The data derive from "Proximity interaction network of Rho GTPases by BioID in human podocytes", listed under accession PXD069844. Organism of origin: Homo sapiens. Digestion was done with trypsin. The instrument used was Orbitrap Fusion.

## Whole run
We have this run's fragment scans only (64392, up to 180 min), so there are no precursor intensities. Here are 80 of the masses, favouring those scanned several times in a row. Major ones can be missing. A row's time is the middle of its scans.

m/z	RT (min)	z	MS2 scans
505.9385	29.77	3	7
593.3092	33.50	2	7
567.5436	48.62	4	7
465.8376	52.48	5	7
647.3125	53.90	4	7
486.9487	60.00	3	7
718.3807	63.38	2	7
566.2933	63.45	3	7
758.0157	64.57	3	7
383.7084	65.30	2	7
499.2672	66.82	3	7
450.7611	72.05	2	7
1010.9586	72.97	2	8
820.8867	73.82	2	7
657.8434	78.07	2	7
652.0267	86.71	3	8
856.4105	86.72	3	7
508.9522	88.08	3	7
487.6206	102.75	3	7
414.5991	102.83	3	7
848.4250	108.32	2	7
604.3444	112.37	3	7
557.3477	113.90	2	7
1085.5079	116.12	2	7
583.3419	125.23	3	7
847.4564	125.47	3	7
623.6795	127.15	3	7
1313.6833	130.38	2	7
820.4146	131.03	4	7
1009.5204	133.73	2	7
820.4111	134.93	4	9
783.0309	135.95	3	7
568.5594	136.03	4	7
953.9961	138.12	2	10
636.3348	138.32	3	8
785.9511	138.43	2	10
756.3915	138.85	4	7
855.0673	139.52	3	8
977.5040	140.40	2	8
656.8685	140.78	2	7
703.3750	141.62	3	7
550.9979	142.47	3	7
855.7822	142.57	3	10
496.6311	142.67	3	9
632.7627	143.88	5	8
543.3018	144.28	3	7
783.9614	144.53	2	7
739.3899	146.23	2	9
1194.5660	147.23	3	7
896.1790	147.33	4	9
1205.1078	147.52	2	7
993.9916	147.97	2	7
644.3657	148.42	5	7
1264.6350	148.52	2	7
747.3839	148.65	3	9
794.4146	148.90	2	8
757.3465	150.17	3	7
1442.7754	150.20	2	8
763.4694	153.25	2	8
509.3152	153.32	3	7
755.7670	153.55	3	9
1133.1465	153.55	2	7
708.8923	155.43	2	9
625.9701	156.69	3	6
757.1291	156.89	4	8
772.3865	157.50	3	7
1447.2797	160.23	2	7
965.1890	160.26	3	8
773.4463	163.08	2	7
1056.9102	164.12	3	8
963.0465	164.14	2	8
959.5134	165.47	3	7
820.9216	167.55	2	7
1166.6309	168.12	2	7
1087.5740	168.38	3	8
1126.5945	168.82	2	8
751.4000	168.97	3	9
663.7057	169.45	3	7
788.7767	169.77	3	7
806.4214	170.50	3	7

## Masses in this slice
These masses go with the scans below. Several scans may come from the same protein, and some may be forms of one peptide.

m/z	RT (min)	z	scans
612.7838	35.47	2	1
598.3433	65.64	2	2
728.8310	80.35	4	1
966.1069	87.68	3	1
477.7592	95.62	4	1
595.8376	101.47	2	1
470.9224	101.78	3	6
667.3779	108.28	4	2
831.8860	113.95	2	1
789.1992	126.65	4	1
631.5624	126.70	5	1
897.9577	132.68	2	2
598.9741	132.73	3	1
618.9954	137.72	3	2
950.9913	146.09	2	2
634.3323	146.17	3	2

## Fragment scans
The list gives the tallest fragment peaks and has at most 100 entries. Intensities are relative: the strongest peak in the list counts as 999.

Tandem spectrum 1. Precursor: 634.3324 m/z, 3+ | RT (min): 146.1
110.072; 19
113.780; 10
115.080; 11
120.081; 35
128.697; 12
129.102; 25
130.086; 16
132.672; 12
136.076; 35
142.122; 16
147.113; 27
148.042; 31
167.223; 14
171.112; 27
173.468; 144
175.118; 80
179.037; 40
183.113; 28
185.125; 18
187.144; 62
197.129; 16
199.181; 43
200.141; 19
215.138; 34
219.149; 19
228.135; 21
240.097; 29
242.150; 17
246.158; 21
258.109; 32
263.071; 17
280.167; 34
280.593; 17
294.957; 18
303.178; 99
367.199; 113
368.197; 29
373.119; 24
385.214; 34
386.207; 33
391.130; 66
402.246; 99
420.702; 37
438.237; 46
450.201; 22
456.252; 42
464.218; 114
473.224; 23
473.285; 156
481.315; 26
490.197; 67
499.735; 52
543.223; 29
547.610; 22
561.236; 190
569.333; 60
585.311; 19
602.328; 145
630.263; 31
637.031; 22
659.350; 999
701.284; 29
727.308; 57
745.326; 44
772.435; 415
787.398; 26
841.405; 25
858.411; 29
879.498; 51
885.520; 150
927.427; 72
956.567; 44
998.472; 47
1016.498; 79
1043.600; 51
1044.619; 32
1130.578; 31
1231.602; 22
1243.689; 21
Peptide candidates:
  [Formyl]-M[Oxidation]SQVAPSLSALIGEAVGAR - low, 55%
  M[Oxidation]S[Formyl]QVAPSLSALIGEAVGAR - very low, 35%
The doubt is over which residue is modified.
Protein: Nucleolar protein 56 (NOP56, O00567)
Matched peaks (top candidate): 659.35 (y7), 772.44 (y8), 561.24 (b5), 473.29 (y5), 885.52 (y9), 602.33 (y6), 303.18 (y3), 402.25 (y4), 175.12 (y1), 927.43 (b9-H2O), 490.20 (b4), 391.13 (b3), 569.33 (internal-PSLSAL), 727.31 (b7-H2O), 1043.60 (y11), 998.47 (b10-H2O), 745.33 (b7), 956.57 (y10), 456.25 (y5-NH3), 385.21 (y4-NH3), 386.21 (internal-SQVA), 258.11 (internal-GEA), 148.04 (a1), 543.22 (b5-H2O), 240.10 (internal-GEA-H2O), 858.41 (b8), 171.11 (internal-VA), 373.12 (b3-H2O), 228.14 (internal-QV), 1243.69 (y13), 246.16 (y2), 200.14 (internal-QV-CO), 263.07 (b2)

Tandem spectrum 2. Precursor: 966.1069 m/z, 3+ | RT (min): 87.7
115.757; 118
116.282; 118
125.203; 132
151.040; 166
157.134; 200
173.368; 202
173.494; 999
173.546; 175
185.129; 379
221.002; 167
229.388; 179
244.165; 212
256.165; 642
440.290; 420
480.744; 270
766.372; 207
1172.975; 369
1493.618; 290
Peptide candidates:
  LAALALASSENSSSTPEEC[Carboxymethyl]EEMSEKPK - low, 60%
Protein: Nucleolar protein 56 (NOP56, O00567), if the peptide is right
Matched peaks: 256.17 (b3), 440.29 (b5), 185.13 (b2), 1493.62 (y12), 244.17 (y2), 157.13 (a2)

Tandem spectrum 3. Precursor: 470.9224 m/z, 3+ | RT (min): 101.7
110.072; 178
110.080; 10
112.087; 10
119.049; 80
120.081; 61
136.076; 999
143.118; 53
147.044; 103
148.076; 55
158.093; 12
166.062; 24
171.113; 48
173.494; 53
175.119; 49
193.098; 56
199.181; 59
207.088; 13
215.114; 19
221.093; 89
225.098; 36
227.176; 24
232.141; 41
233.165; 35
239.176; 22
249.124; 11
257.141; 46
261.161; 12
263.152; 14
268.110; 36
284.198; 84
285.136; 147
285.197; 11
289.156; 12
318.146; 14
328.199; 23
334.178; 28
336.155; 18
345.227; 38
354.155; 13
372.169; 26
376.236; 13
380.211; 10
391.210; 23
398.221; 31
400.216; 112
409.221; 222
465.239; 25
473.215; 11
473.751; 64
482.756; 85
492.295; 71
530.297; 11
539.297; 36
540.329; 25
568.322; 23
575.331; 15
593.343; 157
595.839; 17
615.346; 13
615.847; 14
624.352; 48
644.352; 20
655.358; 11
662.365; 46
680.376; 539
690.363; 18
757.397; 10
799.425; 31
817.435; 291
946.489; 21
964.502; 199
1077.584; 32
Peptide candidates:
  YGLIFHSTFIGR - high, 99%
Protein: Nucleolar protein 56 (NOP56, O00567)
Matched peaks: 136.08 (immonium Y), 680.38 (y6), 817.44 (y7), 409.22 (y7++), 964.50 (y8), 110.07 (immonium H), 593.34 (y5), 285.14 (internal-FH), 400.22 (y7-H2O++), 221.09 (b2), 482.76 (y8++), 284.20 (internal-GLI), 492.30 (y4), 473.75 (y8-H2O++), 120.08 (immonium F), 199.18 (internal-LI-CO), 193.10 (a2), 143.12 (internal-GL-CO), 175.12 (y1), 624.35 (y11++), 171.11 (internal-GL), 257.14 (internal-FH-CO), 662.37 (y6-H2O), 232.14 (y2), 345.23 (y3), 225.10 (internal-HS), 539.30 (y9++), 233.17 (internal-IF-CO), 1077.58 (y9), 398.22 (internal-IFH), 799.43 (y7-H2O), 334.18 (b3), 372.17 (internal-FHS), 227.18 (internal-LI), 328.20 (y3-NH3), 946.49 (y8-H2O), 215.11 (y2-NH3), 336.16 (internal-STF), 595.84 (y10++), 575.33 (y5-H2O), 318.15 (internal-STF-H2O), 615.85 (y11-H2O++ isotope), 615.35 (y11-H2O++), 207.09 (internal-HS-H2O), 354.16 (internal-FHS-H2O), 158.09 (y1-NH3), 261.16 (internal-IF), 249.12 (internal-TF), 530.30 (y9-H2O++), 473.22 (internal-FHST), 112.09 (immonium R-NH3)

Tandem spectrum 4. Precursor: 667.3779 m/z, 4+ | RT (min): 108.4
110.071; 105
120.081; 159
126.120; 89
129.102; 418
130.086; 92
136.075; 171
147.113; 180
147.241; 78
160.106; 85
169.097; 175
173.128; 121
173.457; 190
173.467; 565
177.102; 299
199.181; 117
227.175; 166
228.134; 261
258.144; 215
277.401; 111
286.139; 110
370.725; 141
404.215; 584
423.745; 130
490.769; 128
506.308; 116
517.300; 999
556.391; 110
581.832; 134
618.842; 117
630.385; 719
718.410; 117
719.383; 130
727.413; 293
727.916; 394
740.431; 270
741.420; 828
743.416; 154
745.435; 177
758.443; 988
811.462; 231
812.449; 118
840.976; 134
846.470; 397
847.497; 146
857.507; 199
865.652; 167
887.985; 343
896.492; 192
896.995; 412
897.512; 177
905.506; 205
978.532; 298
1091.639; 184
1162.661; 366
Peptide candidates:
  LIAHAGSLTNLAKYPASTVQILGAEK - high, 99%
Protein: Nucleolar protein 56 (NOP56, O00567)
Matched peaks: 517.30 (y5), 758.44 (y7), 741.42 (y7-NH3), 630.39 (y6), 404.22 (y4), 129.10 (y1-H2O), 897.00 (b18-NH3++), 846.47 (b9-H2O), 727.92 (b14++ isotope), 1162.66 (b12), 978.53 (b10), 727.41 (b14++), 740.43 (y7-H2O), 228.13 (internal-NL), 811.46 (b16++), 258.14 (y2-H2O), 905.51 (b18++), 857.51 (y8), 896.49 (b18-H2O++), 1091.64 (b11), 147.11 (y1), 745.44 (b8-H2O), 169.10 (internal-PA), 136.08 (immonium Y), 227.18 (b2), 370.73 (y7-H2O++), 581.83 (b12++), 423.75 (b9-H2O++), 199.18 (a2), 718.41 (b14-H2O++), 506.31 (b5), 110.07 (immonium H), 130.09 (y1-NH3)

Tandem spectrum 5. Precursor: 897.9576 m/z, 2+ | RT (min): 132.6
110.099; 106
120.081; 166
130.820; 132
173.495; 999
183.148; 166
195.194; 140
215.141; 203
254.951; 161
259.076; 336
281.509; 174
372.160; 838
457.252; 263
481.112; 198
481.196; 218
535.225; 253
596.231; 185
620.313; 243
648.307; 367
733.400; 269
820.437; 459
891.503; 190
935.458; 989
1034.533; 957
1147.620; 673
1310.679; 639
Peptide candidates:
  LPC[Carboxymethyl]IYLVDSGGAYLPR - fairly high, 90%
Protein: Methylcrotonoyl-CoA carboxylase beta chain, mitochondrial (MCCC2, Q9HCC0)
Matched peaks: 935.46 (y9), 1034.53 (y10), 372.16 (b3), 1147.62 (y11), 1310.68 (y12), 820.44 (y8), 648.31 (b5), 259.08 (internal-PC[Carboxymethyl]), 733.40 (y7), 535.23 (internal-PC[Carboxymethyl]IY), 620.31 (a5), 183.15 (a2)

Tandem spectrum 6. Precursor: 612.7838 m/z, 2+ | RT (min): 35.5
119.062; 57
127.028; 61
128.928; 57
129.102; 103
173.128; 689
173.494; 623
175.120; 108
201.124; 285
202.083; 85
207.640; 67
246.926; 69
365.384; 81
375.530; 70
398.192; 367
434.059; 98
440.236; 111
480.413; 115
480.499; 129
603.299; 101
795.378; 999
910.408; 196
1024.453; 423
Peptide candidates:
  TVNDPEEAGHR - high, 99%
Protein: Nucleolar protein 56 (NOP56, O00567)
Matched peaks: 795.38 (y7), 173.13 (a2), 1024.45 (y9), 398.19 (y7++), 201.12 (b2), 910.41 (y8), 440.24 (y4), 175.12 (y1)

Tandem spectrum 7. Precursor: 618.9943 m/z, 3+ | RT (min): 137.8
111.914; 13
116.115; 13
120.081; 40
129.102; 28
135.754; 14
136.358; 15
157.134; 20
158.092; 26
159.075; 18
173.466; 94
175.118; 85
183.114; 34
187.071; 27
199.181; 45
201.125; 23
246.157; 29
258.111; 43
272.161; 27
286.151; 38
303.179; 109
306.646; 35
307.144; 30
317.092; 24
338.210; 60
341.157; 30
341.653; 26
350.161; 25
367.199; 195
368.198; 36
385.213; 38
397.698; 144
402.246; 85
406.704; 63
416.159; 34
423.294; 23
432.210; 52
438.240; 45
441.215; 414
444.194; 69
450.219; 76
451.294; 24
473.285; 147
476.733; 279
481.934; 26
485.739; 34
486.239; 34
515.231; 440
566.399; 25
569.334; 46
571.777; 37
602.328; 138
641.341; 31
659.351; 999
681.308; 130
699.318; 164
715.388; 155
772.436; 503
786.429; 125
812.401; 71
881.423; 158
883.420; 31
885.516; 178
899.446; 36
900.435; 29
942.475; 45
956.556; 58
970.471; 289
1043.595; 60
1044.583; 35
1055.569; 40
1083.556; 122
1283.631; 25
Peptide candidates:
  M[Oxidation]S[Dehydrated]QVAPSLSALIGEAVGAR - fairly high, 85%
Protein: Nucleolar protein 56 (NOP56, O00567)
Matched peaks: 659.35 (y7), 772.44 (y8), 515.23 (b5), 970.47 (b10), 885.52 (y9), 699.32 (b7), 881.42 (b9-H2O), 473.29 (y5), 602.33 (y6), 681.31 (b7-H2O), 1083.56 (b11), 303.18 (y3), 175.12 (y1), 402.25 (y4), 812.40 (b8), 444.19 (b4), 1043.60 (y11), 956.56 (y10), 569.33 (internal-PSLSAL), 942.48 (a10), 258.11 (internal-GEA), 385.21 (internal-PSLS), 286.15 (y3-NH3), 368.20 (internal-S[Dehydrated]QVA), 183.11 (internal-SL-H2O), 641.34 (y7-H2O), 246.16 (y2), 187.07 (internal-GE), 272.16 (internal-LSA), 158.09 (y1-NH3), 201.13 (internal-SL), 159.08 (internal-SA)

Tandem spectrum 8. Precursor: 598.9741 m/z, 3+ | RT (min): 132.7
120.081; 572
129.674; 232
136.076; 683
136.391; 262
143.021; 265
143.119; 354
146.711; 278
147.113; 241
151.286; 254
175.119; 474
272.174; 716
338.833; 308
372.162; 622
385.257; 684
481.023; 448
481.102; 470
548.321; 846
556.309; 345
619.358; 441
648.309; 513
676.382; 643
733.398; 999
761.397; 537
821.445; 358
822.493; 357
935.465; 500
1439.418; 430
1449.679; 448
The same neutral mass as scan 5, in a different charge state and at about the same time. The peaks in common include that scan's b3, b5, y7 and y9.
Peptide candidates:
  LPC[Carboxymethyl]IYLVDSGGAYLPR - high, 99%
Protein: Methylcrotonoyl-CoA carboxylase beta chain, mitochondrial (MCCC2, Q9HCC0)
Matched peaks: 733.40 (y7), 548.32 (y4), 272.17 (y2), 385.26 (y3), 136.08 (immonium Y), 676.38 (y6), 372.16 (b3), 761.40 (b6), 648.31 (b5), 935.47 (y9), 175.12 (y1), 619.36 (y5)

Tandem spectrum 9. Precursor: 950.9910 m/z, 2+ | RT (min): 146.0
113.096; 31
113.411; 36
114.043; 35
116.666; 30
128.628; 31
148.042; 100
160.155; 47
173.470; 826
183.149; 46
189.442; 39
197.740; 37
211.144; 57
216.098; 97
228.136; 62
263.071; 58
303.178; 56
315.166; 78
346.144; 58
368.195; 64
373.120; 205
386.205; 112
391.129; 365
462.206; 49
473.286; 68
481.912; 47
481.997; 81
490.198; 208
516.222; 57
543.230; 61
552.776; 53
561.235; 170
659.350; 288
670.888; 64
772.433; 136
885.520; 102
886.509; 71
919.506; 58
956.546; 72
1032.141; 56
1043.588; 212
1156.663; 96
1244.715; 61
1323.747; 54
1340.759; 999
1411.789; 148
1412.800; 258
Relative to scan 7, this peptide measures about 46.01 Da heavier. The peaks in common include that scan's y3, y5, y7, y8, y9, y10 and y11. Shifted by that mass: that scan's b4 to 490.20, b5 to 561.24.
Peptide candidates:
  [Formyl]-M[Oxidation]SQVAPSLSALIGEAVGAR - medium, 70%
  M[Oxidation]S[Formyl]QVAPSLSALIGEAVGAR - very low, 20%
The doubt is over which residue is modified.
Protein: Nucleolar protein 56 (NOP56, O00567)
Matched peaks (top candidate): 1340.76 (y14), 391.13 (b3), 659.35 (y7), 1043.59 (y11), 490.20 (b4), 373.12 (b3-H2O), 561.24 (b5), 1411.79 (y15), 772.43 (y8), 386.21 (internal-SQVA), 885.52 (y9), 148.04 (a1), 216.10 (internal-SQ), 1156.66 (y12), 315.17 (internal-SQV), 956.55 (y10), 473.29 (y5), 670.89 (y14++), 228.14 (internal-QV), 543.23 (b5-H2O), 263.07 (b2), 303.18 (y3), 462.21 (a4)

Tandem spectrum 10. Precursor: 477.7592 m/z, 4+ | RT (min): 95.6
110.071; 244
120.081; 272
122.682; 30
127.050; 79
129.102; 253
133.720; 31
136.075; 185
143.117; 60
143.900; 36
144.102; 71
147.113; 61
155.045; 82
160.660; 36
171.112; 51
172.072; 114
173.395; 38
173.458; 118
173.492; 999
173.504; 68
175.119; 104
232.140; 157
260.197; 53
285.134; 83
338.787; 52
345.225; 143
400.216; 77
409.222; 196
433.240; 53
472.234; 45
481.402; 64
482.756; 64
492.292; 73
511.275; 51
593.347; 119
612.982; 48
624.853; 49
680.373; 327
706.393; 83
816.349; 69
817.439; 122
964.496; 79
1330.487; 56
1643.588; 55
Relative to scan 3, this peptide measures about 497.26 Da heavier. Recurring here: that scan's y3, y4, y5, y6, y7, y7++, y8 and y8++.
Peptide candidates:
  GNTPKYGLIFHSTFIGR - high, 99%
Protein: Nucleolar protein 56 (NOP56, O00567)
Matched peaks: 680.37 (y6), 120.08 (immonium F), 110.07 (immonium H), 409.22 (y7++), 136.08 (immonium Y), 232.14 (y2), 345.23 (y3), 817.44 (y7), 593.35 (y5), 172.07 (b2), 175.12 (y1), 285.13 (internal-FH), 155.05 (b2-NH3), 964.50 (y8), 400.22 (y7-H2O++), 492.29 (y4), 482.76 (y8++), 143.12 (internal-GL-CO), 171.11 (internal-GL)

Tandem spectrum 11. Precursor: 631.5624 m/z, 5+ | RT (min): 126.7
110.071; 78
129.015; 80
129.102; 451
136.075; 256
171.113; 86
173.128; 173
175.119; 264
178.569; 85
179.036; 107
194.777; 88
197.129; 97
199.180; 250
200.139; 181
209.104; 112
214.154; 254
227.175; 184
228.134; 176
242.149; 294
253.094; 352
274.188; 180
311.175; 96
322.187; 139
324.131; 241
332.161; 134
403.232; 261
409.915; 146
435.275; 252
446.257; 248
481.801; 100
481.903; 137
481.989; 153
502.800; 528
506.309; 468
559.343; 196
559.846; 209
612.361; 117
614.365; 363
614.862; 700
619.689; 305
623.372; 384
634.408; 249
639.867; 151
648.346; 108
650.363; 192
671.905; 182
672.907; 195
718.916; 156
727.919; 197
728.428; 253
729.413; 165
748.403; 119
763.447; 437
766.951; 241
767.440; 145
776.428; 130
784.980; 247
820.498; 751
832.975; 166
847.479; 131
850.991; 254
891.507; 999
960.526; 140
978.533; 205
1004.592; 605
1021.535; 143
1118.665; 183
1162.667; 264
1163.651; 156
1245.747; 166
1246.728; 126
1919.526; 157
Compared with scan 4, this peptide measures about 487.29 Da heavier. Recurring here: that scan's b2, b5, b10 and b12. Shifted by that mass: that scan's y1 to 634.41 (y5 here), y4 to 891.51 (y8 here), y5 to 1004.59 (y9 here), y7 to 1245.75 (y11 here).
Peptide candidates:
  LIAHAGSLTNLAKYPASTVQILGAEKALFR - high, 99%
Protein: Nucleolar protein 56 (NOP56, O00567)
Matched peaks: 891.51 (y8), 614.86 (y11-NH3++), 1004.59 (y9), 502.80 (y9++), 506.31 (b5), 763.45 (b8), 623.37 (y11++), 614.37 (y11-H2O++), 242.15 (internal-QI), 175.12 (y1), 1162.67 (b12), 136.08 (immonium Y), 214.15 (internal-QI-CO), 850.99 (y16++), 435.28 (b4), 199.18 (a2), 634.41 (y5), 446.26 (y8++), 766.95 (y14++), 559.85 (y10++ isotope), 978.53 (b10), 559.34 (y10++), 672.91 (y12++), 650.36 (b7), 227.18 (b2), 200.14 (internal-AK), 228.13 (internal-NL), 1245.75 (y11), 767.44 (b15-NH3++), 960.53 (b10-H2O), 322.19 (y2), 332.16 (internal-YPA), 209.10 (internal-AH), 171.11 (internal-LG), 110.07 (immonium H)

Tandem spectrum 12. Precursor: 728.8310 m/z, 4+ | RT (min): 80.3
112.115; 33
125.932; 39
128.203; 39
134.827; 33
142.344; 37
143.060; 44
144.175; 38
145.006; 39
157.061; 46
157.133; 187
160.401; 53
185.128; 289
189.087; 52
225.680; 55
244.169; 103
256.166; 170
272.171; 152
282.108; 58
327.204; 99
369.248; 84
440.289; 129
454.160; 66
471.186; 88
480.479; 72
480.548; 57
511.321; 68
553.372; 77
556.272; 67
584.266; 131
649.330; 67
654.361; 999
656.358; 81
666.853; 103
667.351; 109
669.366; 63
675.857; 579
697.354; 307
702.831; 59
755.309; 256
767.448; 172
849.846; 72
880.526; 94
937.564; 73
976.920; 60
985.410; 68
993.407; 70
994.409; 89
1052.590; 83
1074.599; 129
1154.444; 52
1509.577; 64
Peptide candidates:
  LAALALASSENSSSTPEEC[Carboxymethyl]EEM[Oxidation]SEKPK - fairly high, 90%
Protein: Nucleolar protein 56 (NOP56, O00567)
Matched peaks: 185.13 (b2), 755.31 (y12++), 157.13 (a2), 256.17 (b3), 440.29 (b5), 244.17 (y2), 327.20 (internal-AALA), 369.25 (b4), 553.37 (b6), 993.41 (y17++)

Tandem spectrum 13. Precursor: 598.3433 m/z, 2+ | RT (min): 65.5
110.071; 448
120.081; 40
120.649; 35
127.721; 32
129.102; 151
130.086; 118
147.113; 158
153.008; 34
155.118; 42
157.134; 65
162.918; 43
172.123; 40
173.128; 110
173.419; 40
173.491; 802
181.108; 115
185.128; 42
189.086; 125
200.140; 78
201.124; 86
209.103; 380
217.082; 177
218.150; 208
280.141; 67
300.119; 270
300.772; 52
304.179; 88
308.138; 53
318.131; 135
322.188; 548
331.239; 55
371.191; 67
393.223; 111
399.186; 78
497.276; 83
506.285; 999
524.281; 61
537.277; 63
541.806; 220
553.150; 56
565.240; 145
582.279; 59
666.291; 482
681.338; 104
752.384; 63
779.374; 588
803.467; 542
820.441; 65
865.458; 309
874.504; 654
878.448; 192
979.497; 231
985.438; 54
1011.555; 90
Peptide candidates:
  IAHAGSLTNLAK - high, 99%
Protein: Nucleolar protein 56 (NOP56, O00567)
Matched peaks: 506.29 (y10++), 874.50 (y9), 322.19 (b3), 803.47 (y8), 110.07 (immonium H), 209.10 (internal-AH), 865.46 (b9), 541.81 (y11++), 218.15 (y2), 147.11 (y1), 129.10 (y1-H2O), 130.09 (y1-NH3), 181.11 (internal-AH-CO), 393.22 (b4), 1011.56 (y10), 304.18 (b3-H2O), 201.12 (y2-NH3), 497.28 (y10-H2O++), 200.14 (y2-H2O), 280.14 (internal-AHA), 157.13 (a2), 537.28 (b6), 331.24 (y3), 185.13 (b2)

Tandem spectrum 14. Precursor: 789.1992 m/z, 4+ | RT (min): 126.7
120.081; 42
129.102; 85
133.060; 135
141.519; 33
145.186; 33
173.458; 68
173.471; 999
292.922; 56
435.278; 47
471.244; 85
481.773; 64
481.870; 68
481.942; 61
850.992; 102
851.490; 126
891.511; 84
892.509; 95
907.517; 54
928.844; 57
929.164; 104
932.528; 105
The same neutral mass as scan 11, at another charge and at about the same time. The peaks in common include scan 11's b4, y8 and y16++.
Peptide candidates:
  LIAHAGSLTNLAKYPASTVQILGAEKALFR - low, 60%
Protein: Nucleolar protein 56 (NOP56, O00567), if the peptide is right
Matched peaks: 851.49 (y16++ isotope), 932.53 (y17++), 850.99 (y16++), 892.51 (y8 isotope), 891.51 (y8), 435.28 (b4), 120.08 (immonium F)

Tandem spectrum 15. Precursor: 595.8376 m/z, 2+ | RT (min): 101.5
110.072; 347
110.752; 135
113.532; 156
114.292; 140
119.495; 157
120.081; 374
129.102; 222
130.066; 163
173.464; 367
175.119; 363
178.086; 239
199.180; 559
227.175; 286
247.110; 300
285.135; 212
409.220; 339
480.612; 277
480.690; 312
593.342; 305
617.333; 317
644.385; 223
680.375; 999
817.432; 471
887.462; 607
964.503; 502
Against scan 3, this peptide measures about 220.08 Da lighter. The peaks in common include that scan's y1, y5, y6, y7, y7++ and y8.
Peptide candidates:
  LIFHSTFIGR - high, 99%
Protein: Nucleolar protein 56 (NOP56, O00567)
Matched peaks: 680.38 (y6), 199.18 (a2), 964.50 (y8), 817.43 (y7), 120.08 (immonium F), 175.12 (y1), 110.07 (immonium H), 409.22 (y7++), 593.34 (y5), 227.18 (b2), 285.14 (internal-FH)

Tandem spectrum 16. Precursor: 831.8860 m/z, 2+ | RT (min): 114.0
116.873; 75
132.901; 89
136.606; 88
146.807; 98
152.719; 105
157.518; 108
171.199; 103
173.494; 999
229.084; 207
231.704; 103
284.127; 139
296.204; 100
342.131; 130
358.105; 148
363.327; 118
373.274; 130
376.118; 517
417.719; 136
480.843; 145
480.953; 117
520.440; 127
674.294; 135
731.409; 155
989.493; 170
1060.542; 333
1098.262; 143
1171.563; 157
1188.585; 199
Peptide candidates:
  [Formyl]-EAM[Oxidation]VQAEEAAAEITR - low, 40%
Protein: Nucleolar protein 56 (NOP56, O00567), if the peptide is right
Matched peaks: 376.12 (b3), 1060.54 (y10), 229.08 (b2), 1188.59 (y11), 989.49 (y9), 1171.56 (y11-NH3), 731.41 (y7), 358.11 (b3-H2O), 674.29 (b6)

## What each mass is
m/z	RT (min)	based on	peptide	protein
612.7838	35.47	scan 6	TVNDPEEAGHR	NOP56
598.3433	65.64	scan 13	IAHAGSLTNLAK	NOP56
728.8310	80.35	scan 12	LAALALASSENSSSTPEEC[Carboxymethyl]EEM[Oxidation]SEKPK	NOP56
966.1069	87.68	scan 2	LAALALASSENSSSTPEEC[Carboxymethyl]EEMSEKPK (uncertain)	NOP56, if the peptide is right
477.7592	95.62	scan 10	GNTPKYGLIFHSTFIGR	NOP56
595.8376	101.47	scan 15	LIFHSTFIGR	NOP56
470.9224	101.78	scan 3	YGLIFHSTFIGR	NOP56
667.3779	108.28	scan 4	LIAHAGSLTNLAKYPASTVQILGAEK	NOP56
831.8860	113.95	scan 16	[Formyl]-EAM[Oxidation]VQAEEAAAEITR (only a guess)	NOP56, if the peptide is right
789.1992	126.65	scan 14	LIAHAGSLTNLAKYPASTVQILGAEKALFR (uncertain)	NOP56, if the peptide is right
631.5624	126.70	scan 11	LIAHAGSLTNLAKYPASTVQILGAEKALFR	NOP56
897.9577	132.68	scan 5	LPC[Carboxymethyl]IYLVDSGGAYLPR	MCCC2
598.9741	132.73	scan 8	LPC[Carboxymethyl]IYLVDSGGAYLPR	MCCC2
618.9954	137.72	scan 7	M[Oxidation]S[Dehydrated]QVAPSLSALIGEAVGAR	NOP56
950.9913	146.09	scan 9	[Formyl]-M[Oxidation]SQVAPSLSALIGEAVGAR (site uncertain)	NOP56
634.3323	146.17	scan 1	[Formyl]-M[Oxidation]SQVAPSLSALIGEAVGAR (site uncertain)	NOP56

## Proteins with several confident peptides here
- Scans 1, 3, 4, 6, 7, 9, 10, 11, 12, 13 and 15: 9 peptides of Nucleolar protein 56 (NOP56, O00567). These scans cover residues 289-337, 343-359, 454-480 and 543-553 of its 594 residues. Scans 2, 14 and 16 may belong here too.